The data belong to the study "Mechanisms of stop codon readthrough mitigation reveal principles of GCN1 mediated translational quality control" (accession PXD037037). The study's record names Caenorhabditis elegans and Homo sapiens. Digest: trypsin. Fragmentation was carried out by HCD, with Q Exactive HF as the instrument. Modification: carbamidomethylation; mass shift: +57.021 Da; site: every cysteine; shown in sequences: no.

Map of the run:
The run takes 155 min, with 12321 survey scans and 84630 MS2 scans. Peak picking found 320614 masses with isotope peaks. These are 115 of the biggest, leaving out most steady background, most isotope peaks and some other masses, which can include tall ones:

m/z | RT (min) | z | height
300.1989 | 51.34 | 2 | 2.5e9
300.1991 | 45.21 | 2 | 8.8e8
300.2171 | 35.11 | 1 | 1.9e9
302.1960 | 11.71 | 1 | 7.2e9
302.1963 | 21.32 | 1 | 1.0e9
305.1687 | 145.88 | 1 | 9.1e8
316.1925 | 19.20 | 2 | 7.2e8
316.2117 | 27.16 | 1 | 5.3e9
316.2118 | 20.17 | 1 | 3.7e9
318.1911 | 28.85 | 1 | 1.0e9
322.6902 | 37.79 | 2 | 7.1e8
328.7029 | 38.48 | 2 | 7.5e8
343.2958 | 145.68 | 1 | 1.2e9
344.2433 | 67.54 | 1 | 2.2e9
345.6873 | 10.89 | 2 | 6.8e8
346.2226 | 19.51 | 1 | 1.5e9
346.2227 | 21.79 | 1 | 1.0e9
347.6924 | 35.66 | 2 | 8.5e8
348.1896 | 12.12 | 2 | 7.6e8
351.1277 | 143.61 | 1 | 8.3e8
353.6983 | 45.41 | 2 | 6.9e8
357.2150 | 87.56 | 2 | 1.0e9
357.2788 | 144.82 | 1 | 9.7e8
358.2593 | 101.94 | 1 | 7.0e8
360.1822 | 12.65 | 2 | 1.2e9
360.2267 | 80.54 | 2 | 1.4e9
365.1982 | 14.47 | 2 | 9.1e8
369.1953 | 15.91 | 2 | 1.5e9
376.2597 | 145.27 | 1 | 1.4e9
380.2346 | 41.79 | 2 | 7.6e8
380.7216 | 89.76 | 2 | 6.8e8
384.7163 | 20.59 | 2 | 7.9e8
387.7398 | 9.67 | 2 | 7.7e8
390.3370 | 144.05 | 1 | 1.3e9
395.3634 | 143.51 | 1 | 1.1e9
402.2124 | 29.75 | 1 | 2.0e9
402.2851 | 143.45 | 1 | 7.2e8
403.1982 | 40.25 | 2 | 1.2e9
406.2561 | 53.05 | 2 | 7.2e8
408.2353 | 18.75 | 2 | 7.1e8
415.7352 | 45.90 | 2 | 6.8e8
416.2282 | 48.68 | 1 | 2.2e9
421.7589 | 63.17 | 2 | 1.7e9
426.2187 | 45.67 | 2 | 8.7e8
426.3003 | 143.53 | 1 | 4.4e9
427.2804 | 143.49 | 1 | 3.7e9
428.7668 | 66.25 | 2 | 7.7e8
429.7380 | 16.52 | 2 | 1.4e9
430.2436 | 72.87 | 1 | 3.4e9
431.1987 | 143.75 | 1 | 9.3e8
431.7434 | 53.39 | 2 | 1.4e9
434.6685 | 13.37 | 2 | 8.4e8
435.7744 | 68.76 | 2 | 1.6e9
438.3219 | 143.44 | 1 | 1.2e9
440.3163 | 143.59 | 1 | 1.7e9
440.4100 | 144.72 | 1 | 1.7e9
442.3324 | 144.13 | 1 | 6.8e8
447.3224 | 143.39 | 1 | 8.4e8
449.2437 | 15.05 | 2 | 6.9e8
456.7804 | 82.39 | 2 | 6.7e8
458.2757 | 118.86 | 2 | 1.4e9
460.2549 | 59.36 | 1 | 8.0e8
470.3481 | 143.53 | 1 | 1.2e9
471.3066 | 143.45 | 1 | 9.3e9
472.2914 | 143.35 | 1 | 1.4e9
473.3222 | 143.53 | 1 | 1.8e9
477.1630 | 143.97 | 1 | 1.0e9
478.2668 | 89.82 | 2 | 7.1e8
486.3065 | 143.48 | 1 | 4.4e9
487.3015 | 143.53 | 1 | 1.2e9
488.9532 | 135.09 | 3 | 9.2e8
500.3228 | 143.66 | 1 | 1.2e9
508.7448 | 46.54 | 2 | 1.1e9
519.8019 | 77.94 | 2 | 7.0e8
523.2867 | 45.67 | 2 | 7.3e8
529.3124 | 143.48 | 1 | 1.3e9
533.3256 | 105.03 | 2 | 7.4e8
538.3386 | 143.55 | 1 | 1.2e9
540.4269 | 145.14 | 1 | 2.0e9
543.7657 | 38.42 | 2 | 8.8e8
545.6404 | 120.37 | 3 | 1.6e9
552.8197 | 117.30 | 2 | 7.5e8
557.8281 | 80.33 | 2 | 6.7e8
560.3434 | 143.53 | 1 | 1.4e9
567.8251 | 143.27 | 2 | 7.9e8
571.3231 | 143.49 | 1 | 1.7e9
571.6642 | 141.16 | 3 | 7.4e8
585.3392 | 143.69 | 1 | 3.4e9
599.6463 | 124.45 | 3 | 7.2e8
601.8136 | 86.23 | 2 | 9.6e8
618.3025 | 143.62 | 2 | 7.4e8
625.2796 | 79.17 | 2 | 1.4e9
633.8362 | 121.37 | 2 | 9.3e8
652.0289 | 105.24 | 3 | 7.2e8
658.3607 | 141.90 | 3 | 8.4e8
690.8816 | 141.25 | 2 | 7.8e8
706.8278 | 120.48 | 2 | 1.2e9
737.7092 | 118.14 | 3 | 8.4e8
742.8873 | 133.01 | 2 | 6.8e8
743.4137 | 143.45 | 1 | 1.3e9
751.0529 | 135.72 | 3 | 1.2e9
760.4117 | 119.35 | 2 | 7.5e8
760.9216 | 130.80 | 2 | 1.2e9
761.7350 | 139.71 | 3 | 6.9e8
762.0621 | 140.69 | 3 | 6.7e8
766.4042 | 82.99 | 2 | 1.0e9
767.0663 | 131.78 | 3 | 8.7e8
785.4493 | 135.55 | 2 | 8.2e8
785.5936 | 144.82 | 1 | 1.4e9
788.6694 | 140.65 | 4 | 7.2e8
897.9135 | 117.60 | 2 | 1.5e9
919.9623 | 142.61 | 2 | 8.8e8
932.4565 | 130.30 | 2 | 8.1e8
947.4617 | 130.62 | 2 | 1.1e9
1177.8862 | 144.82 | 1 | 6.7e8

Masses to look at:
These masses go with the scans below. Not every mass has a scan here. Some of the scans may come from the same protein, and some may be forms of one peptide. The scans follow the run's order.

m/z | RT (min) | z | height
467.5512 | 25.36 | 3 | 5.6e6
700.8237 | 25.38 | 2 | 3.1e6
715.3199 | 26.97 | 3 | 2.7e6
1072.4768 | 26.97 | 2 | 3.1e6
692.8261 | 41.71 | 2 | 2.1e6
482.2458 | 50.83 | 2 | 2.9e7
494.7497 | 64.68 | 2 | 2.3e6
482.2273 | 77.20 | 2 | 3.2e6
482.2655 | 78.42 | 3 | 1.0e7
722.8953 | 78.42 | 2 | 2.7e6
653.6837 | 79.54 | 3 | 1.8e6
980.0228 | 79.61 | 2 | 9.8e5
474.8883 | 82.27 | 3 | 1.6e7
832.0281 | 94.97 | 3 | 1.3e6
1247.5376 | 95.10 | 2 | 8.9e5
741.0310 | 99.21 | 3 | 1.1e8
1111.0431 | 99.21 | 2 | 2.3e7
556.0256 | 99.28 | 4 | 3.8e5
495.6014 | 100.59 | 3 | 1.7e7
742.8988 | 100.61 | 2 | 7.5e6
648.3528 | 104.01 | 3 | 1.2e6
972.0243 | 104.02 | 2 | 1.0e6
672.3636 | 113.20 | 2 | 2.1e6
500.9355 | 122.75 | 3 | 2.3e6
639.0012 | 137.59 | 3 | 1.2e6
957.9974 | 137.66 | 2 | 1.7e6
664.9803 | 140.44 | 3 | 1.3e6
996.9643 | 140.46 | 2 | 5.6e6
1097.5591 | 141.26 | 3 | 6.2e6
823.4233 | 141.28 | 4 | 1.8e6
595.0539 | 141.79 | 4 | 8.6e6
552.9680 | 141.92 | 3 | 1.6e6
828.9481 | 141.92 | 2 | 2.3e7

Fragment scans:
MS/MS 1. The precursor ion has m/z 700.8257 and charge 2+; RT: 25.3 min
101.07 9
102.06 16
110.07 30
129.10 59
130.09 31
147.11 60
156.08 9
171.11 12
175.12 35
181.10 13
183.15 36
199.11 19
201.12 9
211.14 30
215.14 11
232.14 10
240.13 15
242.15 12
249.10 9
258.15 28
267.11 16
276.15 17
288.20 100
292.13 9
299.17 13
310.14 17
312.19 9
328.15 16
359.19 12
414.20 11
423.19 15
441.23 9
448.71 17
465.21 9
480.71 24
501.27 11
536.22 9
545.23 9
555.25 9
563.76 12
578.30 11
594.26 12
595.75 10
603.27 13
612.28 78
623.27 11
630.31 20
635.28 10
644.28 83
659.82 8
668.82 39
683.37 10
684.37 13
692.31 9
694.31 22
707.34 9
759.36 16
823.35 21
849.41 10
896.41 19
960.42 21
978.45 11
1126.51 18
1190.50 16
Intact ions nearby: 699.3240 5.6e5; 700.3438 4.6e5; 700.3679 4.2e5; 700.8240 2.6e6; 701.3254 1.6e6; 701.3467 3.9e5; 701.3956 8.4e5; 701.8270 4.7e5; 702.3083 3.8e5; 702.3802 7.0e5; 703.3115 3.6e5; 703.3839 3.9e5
Ions assigned: y1 (147.11), y2 (276.15), y3 (423.19), y5 (623.27), y6 (694.31), y7 (823.35), y8 (960.42), y8++ (480.71), y9++ (545.23), y10 (1190.50), y10++ (595.75), y11++ (644.28), b2 (211.14), b3 (312.19), b4 (441.23), b5 (578.30), b6 (707.34), b8 (849.41), b9 (978.45), y1-H2O (129.10), y1-NH3 (130.09), y2-H2O (258.15), y3-CH4SO (359.19), y6-CH4SO (630.31), y7-CH4SO (759.36), y8-CH4SO (896.41), y8-CH4SO++ (448.71), y9-H2O++ (536.22), y10-CH4SO (1126.51), y10-CH4SO++ (563.76), y11-CH4SO++ (612.28), y11-H2O++ (635.28), a2 (183.15), p-CH4SO++ (668.82), p-NH3++ (692.31), internal PT-CO (171.11), internal PT-H2O (181.10), internal PT (199.11), internal EH-H2O (249.10), internal EH (267.11), internal PTE-H2O (310.14), internal PTE (328.15), internal PTEH (465.21), imm(E) (102.06), imm(H) (110.07)
Peptide matches:
* LPTEHEAAEM(+15.99)EK (very high)

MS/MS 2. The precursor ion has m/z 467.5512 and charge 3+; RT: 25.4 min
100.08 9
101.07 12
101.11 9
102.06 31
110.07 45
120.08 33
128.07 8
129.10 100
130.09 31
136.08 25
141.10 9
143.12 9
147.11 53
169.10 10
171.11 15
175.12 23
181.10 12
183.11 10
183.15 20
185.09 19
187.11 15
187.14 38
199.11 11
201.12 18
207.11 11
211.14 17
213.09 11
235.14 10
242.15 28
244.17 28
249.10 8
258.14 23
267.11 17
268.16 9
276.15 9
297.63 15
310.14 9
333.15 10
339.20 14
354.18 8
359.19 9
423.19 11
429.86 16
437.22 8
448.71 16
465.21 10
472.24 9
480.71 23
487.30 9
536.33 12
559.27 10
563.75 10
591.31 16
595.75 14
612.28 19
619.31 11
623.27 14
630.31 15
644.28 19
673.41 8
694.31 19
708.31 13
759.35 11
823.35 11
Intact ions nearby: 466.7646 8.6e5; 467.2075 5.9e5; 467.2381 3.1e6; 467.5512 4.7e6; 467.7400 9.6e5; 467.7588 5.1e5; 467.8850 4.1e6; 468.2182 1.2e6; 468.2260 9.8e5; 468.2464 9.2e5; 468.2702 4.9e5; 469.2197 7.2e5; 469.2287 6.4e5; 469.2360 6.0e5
The same neutral mass as scan 1, at another charge and at about the same time. The peaks in common include that scan's y2, y3, y5, y6, y7, y8++, y10++ and y11++.
Ions assigned: y1 (147.11), y2 (276.15), y3 (423.19), y5 (623.27), y6 (694.31), y7 (823.35), y8++ (480.71), y10++ (595.75), y11++ (644.28), y11+++ (429.86), b2 (211.14), b6++ (354.18), y1-H2O (129.10), y1-NH3 (130.09), y2-H2O (258.14), y3-CH4SO (359.19), y5-CH4SO (559.27), y6-CH4SO (630.31), y7-CH4SO (759.35), y8-CH4SO++ (448.71), y10-CH4SO++ (563.75), y11-CH4SO++ (612.28), a2 (183.15), internal PTEH (465.21), imm(K) (101.11), imm(E) (102.06), imm(H) (110.07)
Peptide matches:
* LPTEHEAAEM(+15.99)EK (very high)

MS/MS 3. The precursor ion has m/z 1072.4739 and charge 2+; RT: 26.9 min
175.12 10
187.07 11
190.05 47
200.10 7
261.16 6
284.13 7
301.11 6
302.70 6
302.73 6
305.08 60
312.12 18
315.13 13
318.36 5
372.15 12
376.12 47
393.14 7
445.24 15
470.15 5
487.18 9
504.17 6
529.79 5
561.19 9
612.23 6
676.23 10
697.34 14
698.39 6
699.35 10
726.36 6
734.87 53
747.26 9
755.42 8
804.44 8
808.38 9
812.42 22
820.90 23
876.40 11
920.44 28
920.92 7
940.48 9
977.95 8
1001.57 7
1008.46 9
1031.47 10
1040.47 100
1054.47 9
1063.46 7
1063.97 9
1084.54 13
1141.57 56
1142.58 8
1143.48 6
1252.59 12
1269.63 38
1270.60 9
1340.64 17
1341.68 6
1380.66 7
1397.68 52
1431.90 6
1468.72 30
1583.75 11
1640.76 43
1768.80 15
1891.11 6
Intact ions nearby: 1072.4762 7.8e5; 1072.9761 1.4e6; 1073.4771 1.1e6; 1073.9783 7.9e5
Ions assigned: y2 (261.16), y4 (445.24), y6 (698.39), y7 (755.42), y8 (812.42), y9 (940.48), y11 (1084.54), y12 (1141.57), y13 (1269.63), y15 (1397.68), y15++ (699.35), y16 (1468.72), y16++ (734.87), y17 (1583.75), y18 (1640.76), y18++ (820.90), y19 (1768.80), y20++ (920.44), y21++ (977.95), b1 (190.05), b2 (305.08), b3 (376.12), b4 (504.17), b5 (561.19), b6 (676.23), b7 (747.26), y13-NH3 (1252.59), y15-NH3 (1380.66), y16-NH3++ (726.36), y19-NH3++ (876.40), b3-CH4SO (312.12), b6-CH4SO (612.23), p-CH4SO++ (1040.47), p-H2O++ (1063.46), p-NH3++ (1063.97), internal DA (187.07), internal AQ (200.10), internal QGD (301.11), internal DAQ (315.13), internal DAQG (372.15)
Peptide matches:
* (+42.01)-M(+15.99)DAQGDAGAQGGSQGGPRPSNK (very high)

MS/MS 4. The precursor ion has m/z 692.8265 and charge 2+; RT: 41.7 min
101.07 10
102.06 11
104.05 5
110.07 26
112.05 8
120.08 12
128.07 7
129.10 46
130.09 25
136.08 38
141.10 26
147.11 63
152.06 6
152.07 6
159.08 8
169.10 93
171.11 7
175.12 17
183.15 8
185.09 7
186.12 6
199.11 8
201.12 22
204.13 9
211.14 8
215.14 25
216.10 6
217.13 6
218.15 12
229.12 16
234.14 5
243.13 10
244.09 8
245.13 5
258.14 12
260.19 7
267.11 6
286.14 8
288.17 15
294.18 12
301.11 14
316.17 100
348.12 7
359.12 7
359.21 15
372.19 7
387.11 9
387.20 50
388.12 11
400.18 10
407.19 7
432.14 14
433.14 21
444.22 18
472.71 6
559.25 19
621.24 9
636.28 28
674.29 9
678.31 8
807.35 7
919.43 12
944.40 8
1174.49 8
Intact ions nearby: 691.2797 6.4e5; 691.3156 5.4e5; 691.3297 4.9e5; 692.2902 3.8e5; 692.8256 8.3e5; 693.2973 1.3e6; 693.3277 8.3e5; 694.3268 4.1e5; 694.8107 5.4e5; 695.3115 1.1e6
Compared with scan 2, this peptide measures about 15.99 Da lighter. The peaks in common include scan 2's b2 and y1. Shifted by that mass, divided by the ion's charge: that scan's y3 to 407.19, y6 to 678.31, y7 to 807.35, y8++ to 472.71, y11++ to 636.28.
Ions assigned: y1 (147.11), y3 (407.19), y6 (678.31), y7 (807.35), y8 (944.40), y8++ (472.71), y10 (1174.49), y11++ (636.28), b2 (211.14), y1-H2O (129.10), y1-NH3 (130.09), y2-H2O (258.14), b3-H2O (294.18), a2 (183.15), imm(E) (102.06), imm(M) (104.05), imm(H) (110.07)
Peptide matches:
* LPTEHEAAEMEK (very high)

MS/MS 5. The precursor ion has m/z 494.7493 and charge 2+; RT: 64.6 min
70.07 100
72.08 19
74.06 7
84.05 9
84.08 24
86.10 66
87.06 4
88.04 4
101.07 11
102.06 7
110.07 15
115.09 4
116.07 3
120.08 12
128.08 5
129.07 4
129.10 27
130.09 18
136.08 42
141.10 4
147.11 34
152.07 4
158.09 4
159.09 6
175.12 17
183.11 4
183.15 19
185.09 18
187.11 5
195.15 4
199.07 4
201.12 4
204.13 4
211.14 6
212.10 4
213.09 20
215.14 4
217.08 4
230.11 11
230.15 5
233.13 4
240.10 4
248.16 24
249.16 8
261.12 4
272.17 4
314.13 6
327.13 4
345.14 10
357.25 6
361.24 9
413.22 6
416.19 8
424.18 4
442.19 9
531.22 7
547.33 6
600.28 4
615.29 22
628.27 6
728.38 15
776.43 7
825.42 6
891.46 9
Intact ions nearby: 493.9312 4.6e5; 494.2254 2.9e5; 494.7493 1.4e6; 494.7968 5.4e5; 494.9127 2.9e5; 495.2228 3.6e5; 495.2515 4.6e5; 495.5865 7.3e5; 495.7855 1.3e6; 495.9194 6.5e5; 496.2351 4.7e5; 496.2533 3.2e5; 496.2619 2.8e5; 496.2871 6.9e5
Ions assigned: y1 (175.12), y4 (615.29), y5 (728.38), y6 (825.42), y6++ (413.22), b2 (261.12), y1-NH3 (158.09), a2 (233.13), imm(P) (70.07), imm(L/I) (86.10), imm(N) (87.06), imm(Y) (136.08)
Peptide matches:
* YPINYYR (high)

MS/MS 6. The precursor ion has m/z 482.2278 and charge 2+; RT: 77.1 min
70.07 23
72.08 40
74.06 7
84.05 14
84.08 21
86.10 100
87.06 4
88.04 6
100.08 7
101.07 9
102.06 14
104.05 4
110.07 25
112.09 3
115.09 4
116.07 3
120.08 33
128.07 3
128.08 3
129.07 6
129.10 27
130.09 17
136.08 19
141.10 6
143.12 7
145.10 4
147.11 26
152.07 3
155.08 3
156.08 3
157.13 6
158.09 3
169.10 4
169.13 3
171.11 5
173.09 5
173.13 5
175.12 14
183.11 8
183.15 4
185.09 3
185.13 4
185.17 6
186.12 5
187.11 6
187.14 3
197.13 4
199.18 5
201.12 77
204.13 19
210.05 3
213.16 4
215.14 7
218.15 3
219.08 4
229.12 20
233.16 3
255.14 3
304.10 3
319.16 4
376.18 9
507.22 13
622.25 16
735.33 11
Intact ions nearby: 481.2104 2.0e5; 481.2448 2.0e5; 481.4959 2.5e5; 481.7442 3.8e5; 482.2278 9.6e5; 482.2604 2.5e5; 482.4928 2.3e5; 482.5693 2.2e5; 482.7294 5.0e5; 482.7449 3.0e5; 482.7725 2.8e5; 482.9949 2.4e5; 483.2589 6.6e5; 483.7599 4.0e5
Ions assigned: y1 (147.11), y2 (204.13), y3 (319.16), y4 (376.18), y5 (507.22), y6 (622.25), y7 (735.33), b2 (229.12), y1-H2O (129.10), y1-NH3 (130.09), y2-H2O (186.12), y2-NH3 (187.11), a1 (88.04), a2 (201.12), internal DMG (304.10), imm(K-NH3) (84.08), imm(L/I) (86.10), imm(M) (104.05)
Peptide matches:
* DLIDMGDGK (very high)

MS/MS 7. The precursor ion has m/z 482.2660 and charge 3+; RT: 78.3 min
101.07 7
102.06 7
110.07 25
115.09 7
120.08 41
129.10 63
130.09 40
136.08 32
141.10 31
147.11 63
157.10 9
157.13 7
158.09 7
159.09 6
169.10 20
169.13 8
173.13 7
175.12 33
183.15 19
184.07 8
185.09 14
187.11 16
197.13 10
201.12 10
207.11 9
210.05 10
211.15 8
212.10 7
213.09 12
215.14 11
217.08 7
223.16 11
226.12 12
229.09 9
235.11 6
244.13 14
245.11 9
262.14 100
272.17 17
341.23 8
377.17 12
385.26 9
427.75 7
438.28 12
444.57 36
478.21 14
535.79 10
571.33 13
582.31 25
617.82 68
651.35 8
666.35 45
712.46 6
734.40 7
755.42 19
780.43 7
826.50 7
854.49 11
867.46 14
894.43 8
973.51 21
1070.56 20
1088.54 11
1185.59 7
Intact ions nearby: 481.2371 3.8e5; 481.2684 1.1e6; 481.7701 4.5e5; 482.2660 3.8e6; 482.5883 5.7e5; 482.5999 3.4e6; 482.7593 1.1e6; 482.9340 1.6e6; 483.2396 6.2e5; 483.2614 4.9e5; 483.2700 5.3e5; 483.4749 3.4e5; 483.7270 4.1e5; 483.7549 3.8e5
Ions assigned: y1 (147.11), y2 (262.14), y3 (377.17), y4 (478.21), y8 (894.43), y10++ (582.31), y11++ (617.82), y12++ (666.35), y12+++ (444.57), b2 (211.15), y1-H2O (129.10), y1-NH3 (130.09), y2-H2O (244.13), y2-NH3 (245.11), a2 (183.15), internal PA-CO (141.10), internal GV (157.10), internal PA (169.10), internal VT-CO (173.13), internal VT (201.12), internal TD (217.08), internal ALR (341.23), internal PALR (438.28), imm(Y) (136.08)
Peptide matches:
* IPALRPYGVTDDK (very high)

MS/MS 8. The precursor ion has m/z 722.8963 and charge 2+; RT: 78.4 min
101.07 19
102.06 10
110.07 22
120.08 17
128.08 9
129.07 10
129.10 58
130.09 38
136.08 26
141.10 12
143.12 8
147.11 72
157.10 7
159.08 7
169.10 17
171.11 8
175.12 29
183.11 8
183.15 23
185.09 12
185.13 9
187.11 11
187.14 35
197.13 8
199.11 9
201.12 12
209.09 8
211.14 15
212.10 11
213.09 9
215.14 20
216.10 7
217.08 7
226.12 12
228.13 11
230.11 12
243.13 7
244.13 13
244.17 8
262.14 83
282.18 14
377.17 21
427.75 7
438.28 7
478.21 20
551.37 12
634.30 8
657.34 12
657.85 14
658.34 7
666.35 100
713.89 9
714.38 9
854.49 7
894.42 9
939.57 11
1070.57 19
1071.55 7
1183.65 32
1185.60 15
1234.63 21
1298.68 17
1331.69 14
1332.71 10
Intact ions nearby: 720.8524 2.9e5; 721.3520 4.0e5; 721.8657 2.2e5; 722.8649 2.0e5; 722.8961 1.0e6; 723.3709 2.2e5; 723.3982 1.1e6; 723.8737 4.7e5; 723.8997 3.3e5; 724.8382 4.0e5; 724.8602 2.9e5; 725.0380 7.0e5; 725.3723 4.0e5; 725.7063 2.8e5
The same neutral mass as scan 7, in a different charge state and at about the same time. Shared peaks include scan 7's b2, y1, y2, y3, y4, y8 and y12++.
Ions assigned: y1 (147.11), y2 (262.14), y3 (377.17), y4 (478.21), y6 (634.30), y8 (894.42), y11 (1234.63), y12 (1331.69), y12++ (666.35), b2 (211.14), b3 (282.18), b5 (551.37), b11 (1183.65), b12 (1298.68), y1-H2O (129.10), y1-NH3 (130.09), y2-H2O (244.13), y12-H2O++ (657.34), y12-NH3++ (657.85), a2 (183.15), p-H2O++ (713.89), p-NH3++ (714.38), internal PA-CO (141.10), internal GV (157.10), internal PA (169.10), internal VT-H2O (183.11), internal AL (185.13), internal VT (201.12), internal TD (217.08), internal PALR (438.28), imm(Y) (136.08)
Peptide matches:
* IPALRPYGVTDDK (very high)

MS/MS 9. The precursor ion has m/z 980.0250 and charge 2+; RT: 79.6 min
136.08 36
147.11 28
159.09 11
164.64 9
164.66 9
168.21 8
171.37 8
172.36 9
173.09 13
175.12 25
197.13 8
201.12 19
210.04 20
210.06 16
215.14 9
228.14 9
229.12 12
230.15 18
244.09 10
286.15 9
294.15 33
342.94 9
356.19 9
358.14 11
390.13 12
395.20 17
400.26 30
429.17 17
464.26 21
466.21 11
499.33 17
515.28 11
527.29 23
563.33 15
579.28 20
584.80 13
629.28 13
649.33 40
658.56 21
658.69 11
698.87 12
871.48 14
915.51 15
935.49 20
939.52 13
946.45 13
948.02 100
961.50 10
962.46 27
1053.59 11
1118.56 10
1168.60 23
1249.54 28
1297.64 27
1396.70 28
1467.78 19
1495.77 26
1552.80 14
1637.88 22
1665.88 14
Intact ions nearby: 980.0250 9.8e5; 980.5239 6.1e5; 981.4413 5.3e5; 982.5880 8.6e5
Ions assigned: y1 (147.11), y2 (294.15), y4 (464.26), y5 (563.33), b9 (1053.59), b9++ (527.29), b10 (1168.60), b10++ (584.80), b11 (1297.64), b11++ (649.33), b12 (1396.70), b12++ (698.87), b13 (1495.77), b14 (1552.80), b15 (1665.88), y2-CH4SO (230.15), y4-CH4SO (400.26), y5-CH4SO (499.33), a13 (1467.78), p-CH4SO++ (948.02)
Peptide matches:
* RLQQTQAQVDEVVGIM(+15.99)K (very high)

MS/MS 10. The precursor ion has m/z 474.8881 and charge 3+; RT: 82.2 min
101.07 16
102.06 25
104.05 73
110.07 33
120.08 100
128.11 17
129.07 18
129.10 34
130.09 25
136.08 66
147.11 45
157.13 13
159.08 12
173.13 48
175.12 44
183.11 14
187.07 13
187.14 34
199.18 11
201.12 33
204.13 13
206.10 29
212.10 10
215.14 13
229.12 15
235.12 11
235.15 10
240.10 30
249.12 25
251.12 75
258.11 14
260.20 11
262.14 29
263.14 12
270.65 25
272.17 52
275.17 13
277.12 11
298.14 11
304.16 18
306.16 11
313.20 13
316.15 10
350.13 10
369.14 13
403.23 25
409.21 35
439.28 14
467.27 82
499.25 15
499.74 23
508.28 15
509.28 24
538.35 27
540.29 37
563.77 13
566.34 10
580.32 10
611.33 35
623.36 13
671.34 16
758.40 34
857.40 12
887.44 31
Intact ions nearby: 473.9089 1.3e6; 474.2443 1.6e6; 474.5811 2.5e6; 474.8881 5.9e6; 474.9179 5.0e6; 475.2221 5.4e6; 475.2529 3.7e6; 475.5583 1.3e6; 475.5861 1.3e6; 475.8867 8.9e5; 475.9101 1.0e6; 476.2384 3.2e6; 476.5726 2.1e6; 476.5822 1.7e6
Ions assigned: y1 (175.12), y2 (304.16), y3 (403.23), y4 (540.29), y4++ (270.65), y5 (611.33), y5++ (306.16), y6 (758.40), y7 (887.44), y8-H2O++ (499.25), y8-NH3++ (499.74), y9-H2O++ (563.77), a2 (251.12), imm(Q) (101.07), imm(E) (102.06), imm(M) (104.05), imm(H) (110.07), imm(F) (120.08)
Peptide matches:
* MFEQEFAHVER (very high)

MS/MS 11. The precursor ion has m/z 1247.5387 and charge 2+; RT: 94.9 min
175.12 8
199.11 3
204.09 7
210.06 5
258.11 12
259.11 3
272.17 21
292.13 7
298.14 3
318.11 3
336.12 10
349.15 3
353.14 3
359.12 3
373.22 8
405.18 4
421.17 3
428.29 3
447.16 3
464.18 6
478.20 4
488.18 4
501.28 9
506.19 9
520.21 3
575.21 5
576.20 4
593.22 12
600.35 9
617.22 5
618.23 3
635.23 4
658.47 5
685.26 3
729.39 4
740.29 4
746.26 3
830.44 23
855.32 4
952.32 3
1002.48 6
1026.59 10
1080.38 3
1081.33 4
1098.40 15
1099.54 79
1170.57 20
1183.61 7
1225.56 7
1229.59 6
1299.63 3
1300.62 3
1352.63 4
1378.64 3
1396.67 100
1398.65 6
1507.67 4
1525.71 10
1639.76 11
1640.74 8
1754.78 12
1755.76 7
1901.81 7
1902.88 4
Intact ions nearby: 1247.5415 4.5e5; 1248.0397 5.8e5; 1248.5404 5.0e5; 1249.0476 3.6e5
Ions assigned: y1 (175.12), y2 (272.17), y3 (373.22), y4 (501.28), y5 (600.35), y6 (729.39), y7 (830.44), y9 (1002.48), y10 (1099.54), y11 (1170.57), y12 (1299.63), y13 (1396.67), y14 (1525.71), y15 (1639.76), y16 (1754.78), b3 (336.12), b4 (464.18), b5 (593.22), b6 (740.29), b7 (855.32), b9 (1098.40), y13-H2O (1378.64), b3-H2O (318.11), b4-NH3 (447.16), b5-H2O (575.21), b5-NH3 (576.20), b8-NH3 (952.32), b9-H2O (1080.38), internal TP (199.11), internal QE (258.11), internal YQ (292.13), internal PEA (298.14), internal GYQ (349.15), internal DNE (359.12), internal QEF (405.18), internal YQE (421.17), internal GYQE (478.20), internal EFDN (506.19), internal QEFD (520.21)
Peptide matches:
* DGYQEFDNEPEAPGDTEVQTPR (very high)

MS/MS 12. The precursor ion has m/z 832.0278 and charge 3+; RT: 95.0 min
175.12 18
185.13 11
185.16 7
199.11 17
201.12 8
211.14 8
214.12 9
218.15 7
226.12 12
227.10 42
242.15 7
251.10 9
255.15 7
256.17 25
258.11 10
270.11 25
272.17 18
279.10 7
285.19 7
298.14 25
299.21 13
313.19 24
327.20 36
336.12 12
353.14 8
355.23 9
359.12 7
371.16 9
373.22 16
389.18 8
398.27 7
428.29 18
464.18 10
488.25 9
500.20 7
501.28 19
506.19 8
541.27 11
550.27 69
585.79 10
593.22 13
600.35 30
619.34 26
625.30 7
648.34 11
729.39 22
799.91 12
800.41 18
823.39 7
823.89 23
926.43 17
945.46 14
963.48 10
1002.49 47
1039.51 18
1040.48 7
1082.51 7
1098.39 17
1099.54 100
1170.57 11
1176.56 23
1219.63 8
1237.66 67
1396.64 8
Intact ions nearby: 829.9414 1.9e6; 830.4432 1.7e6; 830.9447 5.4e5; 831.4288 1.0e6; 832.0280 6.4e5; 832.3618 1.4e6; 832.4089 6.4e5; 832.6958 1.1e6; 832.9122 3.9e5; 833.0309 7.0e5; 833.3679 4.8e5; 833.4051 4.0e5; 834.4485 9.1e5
Same neutral mass as scan 11, in a different charge state and at about the same time. The peaks in common include that scan's y2, y3, y4, y5, y6, y9, y10 and y11.
Ions assigned: y1 (175.12), y2 (272.17), y3 (373.22), y4 (501.28), y5 (600.35), y6 (729.39), y8 (945.46), y9 (1002.49), y10 (1099.54), y10++ (550.27), y11 (1170.57), y11++ (585.79), b3 (336.12), b4 (464.18), b5 (593.22), b9 (1098.39), y2-NH3 (255.15), y10-NH3 (1082.51), y10-H2O++ (541.27), internal TP (199.11), internal APG (226.12), internal EP (227.10), internal QE (258.11), internal PGD (270.11), internal PEA (298.14), internal DNE (359.12), internal PGDT (371.16), internal PGDTE (500.20), internal EFDN (506.19)
Peptide matches:
* DGYQEFDNEPEAPGDTEVQTPR (very high)

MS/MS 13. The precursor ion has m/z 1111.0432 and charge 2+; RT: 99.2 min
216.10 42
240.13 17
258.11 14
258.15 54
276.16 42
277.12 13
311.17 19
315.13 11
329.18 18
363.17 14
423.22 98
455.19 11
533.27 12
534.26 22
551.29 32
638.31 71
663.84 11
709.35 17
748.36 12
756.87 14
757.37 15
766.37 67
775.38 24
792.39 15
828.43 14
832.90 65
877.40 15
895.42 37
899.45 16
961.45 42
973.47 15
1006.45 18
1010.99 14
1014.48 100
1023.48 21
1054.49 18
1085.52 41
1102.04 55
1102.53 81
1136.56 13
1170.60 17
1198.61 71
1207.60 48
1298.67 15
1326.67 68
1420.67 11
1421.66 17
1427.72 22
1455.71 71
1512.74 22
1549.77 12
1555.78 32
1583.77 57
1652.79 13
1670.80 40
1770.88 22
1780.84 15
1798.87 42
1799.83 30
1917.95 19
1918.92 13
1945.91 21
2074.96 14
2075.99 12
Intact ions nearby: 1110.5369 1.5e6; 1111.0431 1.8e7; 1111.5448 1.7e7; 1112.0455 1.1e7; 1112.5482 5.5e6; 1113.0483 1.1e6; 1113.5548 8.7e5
Ions assigned: y2 (276.16), y3 (423.22), y4 (551.29), y5 (638.31), y6 (709.35), y7 (766.37), y8 (895.42), y9 (1023.48), y10 (1136.56), y11 (1207.60), y14 (1549.77), y14++ (775.38), y15++ (832.90), y18++ (1010.99), y19++ (1054.49), b3 (329.18), b7 (828.43), b8 (899.45), b9 (1014.48), b10 (1085.52), b11 (1198.61), b12 (1326.67), b12++ (663.84), b13 (1455.71), b14 (1512.74), b14++ (756.87), b15 (1583.77), b15++ (792.39), b16 (1670.80), b17 (1798.87), b18 (1945.91), b18++ (973.47), b19 (2074.96), y2-H2O (258.15), y4-H2O (533.27), y4-NH3 (534.26), y7-H2O (748.36), y8-H2O (877.40), y9-NH3 (1006.45), b3-H2O (311.17), b16-H2O (1652.79), b17-H2O (1780.84), a12 (1298.67), a13 (1427.72), a15 (1555.78), p-H2O++ (1102.04), p-NH3++ (1102.53), internal SQ (216.10), internal QE (258.11), internal FE (277.12), internal QEG (315.13), internal SQF (363.17), b14++ isotope (757.37)
Peptide matches:
* LSQLDDRADALQEGASQFEK (very high)

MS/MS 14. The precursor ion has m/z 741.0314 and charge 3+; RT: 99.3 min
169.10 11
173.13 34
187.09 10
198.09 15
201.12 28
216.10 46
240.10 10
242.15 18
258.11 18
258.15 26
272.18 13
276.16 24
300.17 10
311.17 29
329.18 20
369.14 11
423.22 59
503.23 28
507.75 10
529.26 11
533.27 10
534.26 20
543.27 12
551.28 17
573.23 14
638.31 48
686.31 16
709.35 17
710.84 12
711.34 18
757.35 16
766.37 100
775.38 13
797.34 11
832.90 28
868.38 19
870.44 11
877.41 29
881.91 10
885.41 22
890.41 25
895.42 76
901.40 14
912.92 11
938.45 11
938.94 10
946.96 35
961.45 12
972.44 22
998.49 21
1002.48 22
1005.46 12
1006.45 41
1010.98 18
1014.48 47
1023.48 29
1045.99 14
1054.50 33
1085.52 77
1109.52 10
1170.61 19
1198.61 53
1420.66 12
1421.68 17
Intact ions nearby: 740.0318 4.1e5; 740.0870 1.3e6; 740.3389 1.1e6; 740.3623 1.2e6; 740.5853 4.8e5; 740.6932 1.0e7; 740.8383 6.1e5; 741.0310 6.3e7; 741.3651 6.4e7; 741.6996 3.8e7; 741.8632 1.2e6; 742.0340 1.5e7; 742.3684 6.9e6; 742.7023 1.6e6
The same neutral mass as scan 13, at another charge and at about the same time. Shared peaks include scan 13's y6, y7, y8, y9, y14++, y15++, y18++ and y19++.
Ions assigned: y2 (276.16), y3 (423.22), y4 (551.28), y5 (638.31), y6 (709.35), y7 (766.37), y8 (895.42), y9 (1023.48), y14++ (775.38), y15++ (832.90), y16++ (890.41), y17++ (946.96), y18++ (1010.98), y19++ (1054.50), b2 (201.12), b3 (329.18), b9 (1014.48), b9++ (507.75), b10 (1085.52), b10++ (543.27), b11 (1198.61), y2-H2O (258.15), y4-H2O (533.27), y4-NH3 (534.26), y8-H2O (877.41), y9-H2O (1005.46), y9-NH3 (1006.45), y9-H2O++ (503.23), y16-NH3++ (881.91), y17-NH3++ (938.45), y18-NH3++ (1002.48), y19-NH3++ (1045.99), b3-H2O (311.17), a2 (173.13), a11 (1170.61), internal SQ-H2O (198.09), internal SQ (216.10), internal QE-H2O (240.10), internal QL (242.15), internal QE (258.11)
Peptide matches:
* LSQLDDRADALQEGASQFEK (very high)

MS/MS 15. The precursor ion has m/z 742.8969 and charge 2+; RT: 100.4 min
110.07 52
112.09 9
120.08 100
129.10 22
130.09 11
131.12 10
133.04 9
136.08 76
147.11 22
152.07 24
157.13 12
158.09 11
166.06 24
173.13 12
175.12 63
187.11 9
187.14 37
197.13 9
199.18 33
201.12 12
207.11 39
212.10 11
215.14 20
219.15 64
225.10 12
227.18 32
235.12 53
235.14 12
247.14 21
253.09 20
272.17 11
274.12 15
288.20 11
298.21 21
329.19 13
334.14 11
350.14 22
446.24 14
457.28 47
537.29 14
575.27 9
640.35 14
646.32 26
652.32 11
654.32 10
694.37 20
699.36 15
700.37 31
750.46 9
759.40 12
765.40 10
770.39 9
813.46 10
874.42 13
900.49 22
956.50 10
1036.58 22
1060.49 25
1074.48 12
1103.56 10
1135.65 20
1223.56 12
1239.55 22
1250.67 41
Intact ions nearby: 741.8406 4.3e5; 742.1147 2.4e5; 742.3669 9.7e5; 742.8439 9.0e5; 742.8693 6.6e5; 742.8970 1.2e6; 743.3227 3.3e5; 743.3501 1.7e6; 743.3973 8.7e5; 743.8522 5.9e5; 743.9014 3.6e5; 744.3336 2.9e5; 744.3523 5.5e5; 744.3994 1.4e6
Ions assigned: y1 (175.12), y2 (288.20), y9 (1036.58), y10 (1135.65), y11 (1250.67), y12++ (694.37), b2 (235.12), b3 (350.14), y1-NH3 (158.09), imm(H) (110.07), imm(R-NH3) (112.09), imm(Y) (136.08)
Peptide matches:
* PHDVNTALSVYLR (high)
Probable co-eluting peptide: SFADYSIGVNTPGR (2+), giving y3 (329.19), y7 (700.37), y8 (813.46), y9 (900.49)

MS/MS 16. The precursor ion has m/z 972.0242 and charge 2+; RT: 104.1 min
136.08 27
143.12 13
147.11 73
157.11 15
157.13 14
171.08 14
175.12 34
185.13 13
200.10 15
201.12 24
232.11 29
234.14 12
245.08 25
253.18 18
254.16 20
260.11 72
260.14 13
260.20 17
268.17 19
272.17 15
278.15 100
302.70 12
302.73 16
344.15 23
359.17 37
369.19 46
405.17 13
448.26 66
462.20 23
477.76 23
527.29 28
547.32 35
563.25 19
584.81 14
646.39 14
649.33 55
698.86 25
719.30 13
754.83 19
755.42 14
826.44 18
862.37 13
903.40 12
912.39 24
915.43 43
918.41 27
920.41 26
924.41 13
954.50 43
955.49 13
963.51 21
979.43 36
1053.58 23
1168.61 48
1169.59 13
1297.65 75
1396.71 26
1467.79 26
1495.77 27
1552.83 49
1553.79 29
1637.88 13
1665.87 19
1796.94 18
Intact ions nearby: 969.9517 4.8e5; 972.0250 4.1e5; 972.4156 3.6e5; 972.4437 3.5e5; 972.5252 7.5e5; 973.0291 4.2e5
Relative to scan 9, this peptide measures about 16.00 Da lighter. Shared peaks include that scan's b11, b11++, b12, b12++, b13, b14, b15 and y1. Shifted by that mass: that scan's y2 to 278.15, y4 to 448.26, y5 to 547.32.
Ions assigned: y1 (147.11), y2 (278.15), y4 (448.26), y5 (547.32), y6 (646.39), b6 (755.42), b7 (826.44), b8 (954.50), b8++ (477.76), b9 (1053.58), b9++ (527.29), b10 (1168.61), b10++ (584.81), b11 (1297.65), b11++ (649.33), b12 (1396.71), b12++ (698.86), b13 (1495.77), b14 (1552.83), b15 (1665.87), b16 (1796.94), a13 (1467.79), a15 (1637.88), p-NH3++ (963.51), internal QA (200.10), internal DE (245.08), internal VDE (344.15)
Peptide matches:
* RLQQTQAQVDEVVGIMK (very high)

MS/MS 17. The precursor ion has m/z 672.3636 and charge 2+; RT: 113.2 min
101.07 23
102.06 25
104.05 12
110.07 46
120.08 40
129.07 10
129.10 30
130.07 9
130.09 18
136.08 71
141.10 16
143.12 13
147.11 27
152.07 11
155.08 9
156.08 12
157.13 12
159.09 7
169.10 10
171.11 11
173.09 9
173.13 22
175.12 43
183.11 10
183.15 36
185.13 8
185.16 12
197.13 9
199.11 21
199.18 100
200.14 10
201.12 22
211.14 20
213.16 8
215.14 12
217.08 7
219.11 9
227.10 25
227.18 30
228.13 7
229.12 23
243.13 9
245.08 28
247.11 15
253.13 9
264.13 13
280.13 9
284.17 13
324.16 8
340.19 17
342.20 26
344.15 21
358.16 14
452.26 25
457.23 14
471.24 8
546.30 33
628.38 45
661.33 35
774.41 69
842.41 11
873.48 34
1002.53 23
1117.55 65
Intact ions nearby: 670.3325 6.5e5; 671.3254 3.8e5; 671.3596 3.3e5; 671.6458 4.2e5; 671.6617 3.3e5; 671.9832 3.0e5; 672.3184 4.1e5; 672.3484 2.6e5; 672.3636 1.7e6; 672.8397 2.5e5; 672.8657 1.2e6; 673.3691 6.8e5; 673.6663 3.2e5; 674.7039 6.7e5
Ions assigned: y1 (175.12), y5 (546.30), y6 (661.33), y7 (774.41), y8 (873.48), y9 (1002.53), y10 (1117.55), b2 (227.18), b3 (342.20), b4 (471.24), a2 (199.18), internal DEV (344.15), internal LDE (358.16), internal LDEV (457.23), imm(E) (102.06)
Peptide matches:
* LLDEVLDNTGVR (very high)

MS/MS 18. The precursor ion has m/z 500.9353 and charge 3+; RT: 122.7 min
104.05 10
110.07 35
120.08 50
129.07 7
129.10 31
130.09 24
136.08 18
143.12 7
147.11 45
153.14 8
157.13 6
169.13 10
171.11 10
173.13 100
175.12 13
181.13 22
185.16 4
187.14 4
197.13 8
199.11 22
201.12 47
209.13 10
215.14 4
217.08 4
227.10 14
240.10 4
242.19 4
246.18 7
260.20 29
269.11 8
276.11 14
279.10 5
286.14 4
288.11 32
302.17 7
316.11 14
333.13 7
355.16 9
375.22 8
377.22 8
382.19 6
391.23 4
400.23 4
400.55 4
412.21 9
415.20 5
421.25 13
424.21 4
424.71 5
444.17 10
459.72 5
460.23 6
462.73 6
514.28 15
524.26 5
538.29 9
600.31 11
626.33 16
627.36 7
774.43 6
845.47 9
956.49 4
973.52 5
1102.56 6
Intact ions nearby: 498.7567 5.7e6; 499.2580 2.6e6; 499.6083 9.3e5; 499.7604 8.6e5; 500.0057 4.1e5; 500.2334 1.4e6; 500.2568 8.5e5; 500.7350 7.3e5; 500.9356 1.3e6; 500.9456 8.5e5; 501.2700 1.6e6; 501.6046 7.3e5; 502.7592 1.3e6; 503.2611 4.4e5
Ions assigned: y1 (147.11), y2 (246.18), y3 (377.22), y4 (514.28), y5 (627.36), y6 (774.43), y7 (845.47), y8 (973.52), y9 (1102.56), y10++ (600.31), y10+++ (400.55), b2 (201.12), b3 (302.17), y1-H2O (129.10), y1-NH3 (130.09), y8-NH3 (956.49), a2 (173.13), internal TP-CO (171.11), internal LT-CO (187.14), internal LT-H2O (197.13), internal TP (199.11), internal LT (215.14), internal PE (227.10), internal HM (269.11), internal PEQ (355.16), imm(M) (104.05), imm(H) (110.07), imm(F) (120.08)
Peptide matches:
* SLTPEQAFIHMVK (very high)

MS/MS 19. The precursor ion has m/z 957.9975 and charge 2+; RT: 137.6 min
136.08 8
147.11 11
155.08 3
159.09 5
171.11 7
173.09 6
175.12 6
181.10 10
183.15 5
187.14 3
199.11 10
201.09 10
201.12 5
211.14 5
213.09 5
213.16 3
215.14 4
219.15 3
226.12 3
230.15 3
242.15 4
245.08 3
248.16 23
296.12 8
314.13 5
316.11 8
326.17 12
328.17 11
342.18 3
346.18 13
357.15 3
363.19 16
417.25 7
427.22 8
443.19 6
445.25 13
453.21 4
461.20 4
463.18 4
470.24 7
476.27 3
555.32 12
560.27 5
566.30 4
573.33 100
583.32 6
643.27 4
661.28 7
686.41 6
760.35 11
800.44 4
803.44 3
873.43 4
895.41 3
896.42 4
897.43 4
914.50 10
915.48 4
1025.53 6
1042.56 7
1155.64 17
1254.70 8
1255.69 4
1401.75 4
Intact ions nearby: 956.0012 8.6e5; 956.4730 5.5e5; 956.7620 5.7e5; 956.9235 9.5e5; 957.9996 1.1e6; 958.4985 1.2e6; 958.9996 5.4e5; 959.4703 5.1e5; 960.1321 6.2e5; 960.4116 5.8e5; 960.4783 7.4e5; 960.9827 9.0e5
Ions assigned: y1 (147.11), y2 (248.16), y3 (363.19), y4 (476.27), y5 (573.33), y6 (686.41), y7 (800.44), y8 (914.50), y9 (1042.56), y10 (1155.64), y11 (1254.70), b2 (201.09), b3 (316.11), b6 (661.28), b7 (760.35), b8 (873.43), y2-H2O (230.15), y5-H2O (555.32), y9-NH3 (1025.53), b6-H2O (643.27), a2 (173.09), internal PT-CO (171.11), internal PT-H2O (181.10), internal IP-CO (183.15), internal PT (199.11), internal IP (211.14), internal DP (213.09), internal VL (213.16), internal LQ (242.15), internal ED (245.08), internal DPT-H2O (296.12), internal DPT (314.13), internal PLD (326.17), internal PTF-H2O (328.17), internal NNI (342.18), internal PTF (346.18), internal QNN (357.15), internal PLDT (427.22), internal PTFV (445.25), internal DPTF (461.20), internal LQNN (470.24)
Peptide matches:
* AEDPTFVLQNNIPLDTK (very high)

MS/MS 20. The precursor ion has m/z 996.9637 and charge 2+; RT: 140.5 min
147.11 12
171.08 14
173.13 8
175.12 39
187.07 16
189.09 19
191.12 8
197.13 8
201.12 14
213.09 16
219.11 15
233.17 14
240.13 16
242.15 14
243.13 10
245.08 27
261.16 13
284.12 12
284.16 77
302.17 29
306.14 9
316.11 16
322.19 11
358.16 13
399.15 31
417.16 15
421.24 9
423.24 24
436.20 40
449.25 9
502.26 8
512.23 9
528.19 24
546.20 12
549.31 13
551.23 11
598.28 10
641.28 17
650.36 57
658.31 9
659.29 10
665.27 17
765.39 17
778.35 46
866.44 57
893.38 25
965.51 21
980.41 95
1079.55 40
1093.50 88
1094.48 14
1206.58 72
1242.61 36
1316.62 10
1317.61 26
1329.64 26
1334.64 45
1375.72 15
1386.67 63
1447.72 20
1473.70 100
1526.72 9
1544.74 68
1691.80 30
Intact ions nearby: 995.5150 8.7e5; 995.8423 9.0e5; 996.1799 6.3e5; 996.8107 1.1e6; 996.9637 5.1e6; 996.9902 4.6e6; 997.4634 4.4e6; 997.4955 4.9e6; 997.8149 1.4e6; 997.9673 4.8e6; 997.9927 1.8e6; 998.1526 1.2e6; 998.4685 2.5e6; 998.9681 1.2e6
Ions assigned: y1 (175.12), y3 (436.20), y4 (551.23), y5 (665.27), y6 (778.35), y7 (893.38), y8 (980.41), y9 (1093.50), y10 (1206.58), y11 (1334.64), y12 (1447.72), y14 (1691.80), b4 (417.16), b5 (546.20), b6 (659.29), y11-H2O (1316.62), y11-NH3 (1317.61), b2-H2O (213.09), b3-H2O (284.12), b4-H2O (399.15), b5-H2O (528.19), b6-H2O (641.28), internal LS-CO (173.13), internal AD (187.07), internal LS (201.12), internal LQ (242.15), internal EL (243.13), internal DE (245.08), internal ADE (316.11), internal DEL (358.16)
Peptide matches:
* ETADELQLLSDLNDTCR (very high)

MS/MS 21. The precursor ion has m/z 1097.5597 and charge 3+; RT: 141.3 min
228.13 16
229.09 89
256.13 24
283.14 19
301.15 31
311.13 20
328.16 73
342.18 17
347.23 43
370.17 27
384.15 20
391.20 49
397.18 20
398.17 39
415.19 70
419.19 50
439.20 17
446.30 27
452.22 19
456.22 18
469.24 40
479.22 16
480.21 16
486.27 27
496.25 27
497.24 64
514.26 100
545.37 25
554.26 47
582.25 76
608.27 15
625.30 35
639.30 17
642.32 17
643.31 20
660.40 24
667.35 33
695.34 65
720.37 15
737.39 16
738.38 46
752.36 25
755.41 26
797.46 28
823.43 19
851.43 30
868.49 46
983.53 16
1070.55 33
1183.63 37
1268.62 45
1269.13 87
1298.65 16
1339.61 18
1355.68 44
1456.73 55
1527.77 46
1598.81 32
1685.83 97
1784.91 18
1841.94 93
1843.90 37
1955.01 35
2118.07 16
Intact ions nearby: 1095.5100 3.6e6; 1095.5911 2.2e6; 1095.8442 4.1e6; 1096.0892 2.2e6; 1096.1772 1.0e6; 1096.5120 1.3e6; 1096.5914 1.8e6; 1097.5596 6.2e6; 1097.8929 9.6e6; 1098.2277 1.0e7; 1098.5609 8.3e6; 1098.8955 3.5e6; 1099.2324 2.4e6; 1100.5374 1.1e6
Ions assigned: y3 (347.23), y4 (446.30), y5 (545.37), y7 (797.46), y8 (868.49), y10 (1070.55), y11 (1183.63), y13 (1355.68), y14 (1456.73), y15 (1527.77), y16 (1598.81), y17 (1685.83), y18 (1784.91), y19 (1841.94), y20 (1955.01), y21 (2118.07), y25++ (1268.62), b3 (301.15), b4 (415.19), b5 (514.26), b6 (642.32), b7 (755.41), b3-H2O (283.14), b4-H2O (397.18), b4-NH3 (398.17), b5-H2O (496.25), b5-NH3 (497.24), b6-NH3 (625.30), b7-H2O (737.39), b7-NH3 (738.38), a5 (486.27), internal VQ (228.13), internal NN (229.09), internal PTG (256.13), internal VNN (328.16), internal NVQ (342.18), internal GYY (384.15), internal PTGY (419.19), internal NNVQ (456.22), internal PTGYY (582.25), internal PTGYYI (695.34), y25++ isotope (1269.13)
Peptide matches:
* SVNNVQLPTGYYIGVSAATGDLSDAHDVVSLK (very high)

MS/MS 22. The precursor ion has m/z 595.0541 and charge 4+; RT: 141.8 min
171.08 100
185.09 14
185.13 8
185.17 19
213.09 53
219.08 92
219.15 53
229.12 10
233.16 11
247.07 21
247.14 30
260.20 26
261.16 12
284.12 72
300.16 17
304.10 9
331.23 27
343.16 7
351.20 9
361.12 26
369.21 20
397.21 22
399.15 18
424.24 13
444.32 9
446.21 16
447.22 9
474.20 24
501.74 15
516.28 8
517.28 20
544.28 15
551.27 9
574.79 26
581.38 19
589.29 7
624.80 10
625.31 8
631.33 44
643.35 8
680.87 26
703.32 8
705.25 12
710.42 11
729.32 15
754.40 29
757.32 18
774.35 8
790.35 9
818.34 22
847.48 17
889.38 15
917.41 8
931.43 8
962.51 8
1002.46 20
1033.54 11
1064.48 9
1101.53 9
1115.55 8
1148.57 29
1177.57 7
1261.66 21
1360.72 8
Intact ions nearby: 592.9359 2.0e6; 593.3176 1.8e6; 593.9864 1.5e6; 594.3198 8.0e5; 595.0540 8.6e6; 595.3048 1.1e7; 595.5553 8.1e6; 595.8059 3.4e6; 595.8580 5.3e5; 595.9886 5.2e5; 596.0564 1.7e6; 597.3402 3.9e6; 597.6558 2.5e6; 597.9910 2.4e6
Ions assigned: y2 (260.20), y7 (847.48), y7++ (424.24), y8 (962.51), y9 (1033.54), y9++ (517.28), y10 (1148.57), y10++ (574.79)
Peptide matches:
* KKFAHAPTWCDADMSLQQIK as its M+2 isotope (very low)

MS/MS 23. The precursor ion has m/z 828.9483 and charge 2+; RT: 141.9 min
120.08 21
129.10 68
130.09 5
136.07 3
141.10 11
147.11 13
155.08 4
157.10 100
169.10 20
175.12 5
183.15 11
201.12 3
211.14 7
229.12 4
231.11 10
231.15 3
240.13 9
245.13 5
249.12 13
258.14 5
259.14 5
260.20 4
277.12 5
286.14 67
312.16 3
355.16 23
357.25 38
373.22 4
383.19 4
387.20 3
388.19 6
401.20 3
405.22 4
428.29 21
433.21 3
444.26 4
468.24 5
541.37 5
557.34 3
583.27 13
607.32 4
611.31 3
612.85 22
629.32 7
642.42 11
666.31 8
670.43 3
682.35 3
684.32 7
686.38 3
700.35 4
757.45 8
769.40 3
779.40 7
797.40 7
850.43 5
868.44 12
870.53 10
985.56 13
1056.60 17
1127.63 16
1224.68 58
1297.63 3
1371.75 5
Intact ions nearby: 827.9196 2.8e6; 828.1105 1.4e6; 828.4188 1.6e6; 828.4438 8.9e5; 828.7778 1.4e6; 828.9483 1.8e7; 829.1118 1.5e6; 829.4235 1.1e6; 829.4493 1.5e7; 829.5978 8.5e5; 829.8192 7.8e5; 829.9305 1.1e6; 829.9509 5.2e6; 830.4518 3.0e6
Ions assigned: y1 (147.11), y2 (260.20), y3 (357.25), y4 (428.29), y5 (541.37), y6 (642.42), y7 (757.45), y8 (870.53), y9 (985.56), y10 (1056.60), y11 (1127.63), y12 (1224.68), y12++ (612.85), y13 (1371.75), y13++ (686.38), b2 (157.10), b3 (286.14), b4 (433.21), y1-NH3 (130.09), a2 (129.10), a3 (258.14), a4 (405.22), internal PA-CO (141.10), internal PA (169.10), internal PI-CO (183.15), internal VE-CO (201.12), internal PI (211.14), internal VE (229.12), internal PAA (240.13), internal FP (245.13), internal EF-CO (249.12), internal EF (277.12), internal PAAD (355.16), internal FPAA (387.20), internal DTLA (401.20), internal PAADL (468.24), internal PAADLD (583.27), imm(F) (120.08)
Peptide matches:
* GVEFPAADLDTLAPIK (very high)

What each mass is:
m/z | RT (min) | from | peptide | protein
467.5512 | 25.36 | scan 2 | LPTEHEAAEM(+15.99)EK | tmyb-1
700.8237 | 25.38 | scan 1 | LPTEHEAAEM(+15.99)EK | tmyb-1
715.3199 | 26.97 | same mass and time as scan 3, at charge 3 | (+42.01)-M(+15.99)DAQGDAGAQGGSQGGPRPSNK | snb-1
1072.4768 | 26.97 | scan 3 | (+42.01)-M(+15.99)DAQGDAGAQGGSQGGPRPSNK | snb-1
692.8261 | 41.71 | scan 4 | LPTEHEAAEMEK | tmyb-1
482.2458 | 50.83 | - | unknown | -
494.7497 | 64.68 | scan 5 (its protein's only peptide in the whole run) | YPINYYR | ceeh-1 (rests on one peptide)
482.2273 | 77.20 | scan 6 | DLIDMGDGK | tmyb-1
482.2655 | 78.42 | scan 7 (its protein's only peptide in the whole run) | IPALRPYGVTDDK | NADH dehydrogenase [ubiquinone] 1 alpha subcomplex subunit 4 (Q9U2R7) (rests on one peptide)
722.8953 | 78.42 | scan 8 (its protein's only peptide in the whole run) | IPALRPYGVTDDK | NADH dehydrogenase [ubiquinone] 1 alpha subcomplex subunit 4 (Q9U2R7) (rests on one peptide)
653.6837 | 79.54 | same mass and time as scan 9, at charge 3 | RLQQTQAQVDEVVGIM(+15.99)K | snb-1
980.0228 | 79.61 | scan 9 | RLQQTQAQVDEVVGIM(+15.99)K | snb-1
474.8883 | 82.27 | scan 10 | MFEQEFAHVER | ile-2
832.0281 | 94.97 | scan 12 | DGYQEFDNEPEAPGDTEVQTPR | slc-36.1
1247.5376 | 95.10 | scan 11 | DGYQEFDNEPEAPGDTEVQTPR | slc-36.1
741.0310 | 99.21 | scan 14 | LSQLDDRADALQEGASQFEK | snb-1
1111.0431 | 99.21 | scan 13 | LSQLDDRADALQEGASQFEK | snb-1
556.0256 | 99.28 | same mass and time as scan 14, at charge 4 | LSQLDDRADALQEGASQFEK | snb-1
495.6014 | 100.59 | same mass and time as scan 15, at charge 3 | PHDVNTALSVYLR | chc-1
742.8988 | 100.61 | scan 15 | PHDVNTALSVYLR | chc-1
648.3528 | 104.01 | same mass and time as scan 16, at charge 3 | RLQQTQAQVDEVVGIMK | snb-1
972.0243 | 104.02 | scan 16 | RLQQTQAQVDEVVGIMK | snb-1
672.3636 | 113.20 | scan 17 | LLDEVLDNTGVR | spas-1
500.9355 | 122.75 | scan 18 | SLTPEQAFIHMVK | slc-36.1
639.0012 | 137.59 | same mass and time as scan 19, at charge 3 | AEDPTFVLQNNIPLDTK | F10C2.4
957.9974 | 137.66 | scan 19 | AEDPTFVLQNNIPLDTK | F10C2.4
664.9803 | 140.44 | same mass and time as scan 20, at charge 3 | ETADELQLLSDLNDTCR | tmyb-1
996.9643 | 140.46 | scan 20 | ETADELQLLSDLNDTCR | tmyb-1
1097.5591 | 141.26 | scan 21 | SVNNVQLPTGYYIGVSAATGDLSDAHDVVSLK | ile-2
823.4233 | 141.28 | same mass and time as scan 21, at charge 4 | SVNNVQLPTGYYIGVSAATGDLSDAHDVVSLK | ile-2
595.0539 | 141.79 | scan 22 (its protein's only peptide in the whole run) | KKFAHAPTWCDADMSLQQIK as its M+2 isotope (only a guess) | ptc-3, if the peptide is right (rests on one peptide)
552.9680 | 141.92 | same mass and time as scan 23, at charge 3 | GVEFPAADLDTLAPIK | tmyb-1
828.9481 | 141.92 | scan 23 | GVEFPAADLDTLAPIK | tmyb-1

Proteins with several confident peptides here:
- Scans 1, 2, 4, 6, 20 and 23: 4 peptides of TOM1-like protein 2 (tmyb-1, Q95QX5). These scans cover residues 176-191, 280-296, 350-358 and 407-418 of its 437 residues.
- Scans 3, 9, 13, 14 and 16: 3 peptides of Synaptobrevin-1 (snb-1, O02495). These scans cover residues 1-39 and 52-71 of its 109 residues.
- Scans 10 and 21: 2 peptides of L-type lectin-like domain-containing protein (ile-2, Q22170). These scans cover residues 235-277 of its 347 residues.
- Scans 11, 12 and 18: 2 peptides of Amino acid transporter transmembrane domain-containing protein (slc-36.1, O45936). These scans cover residues 7-28 and 48-60 of its 455 residues.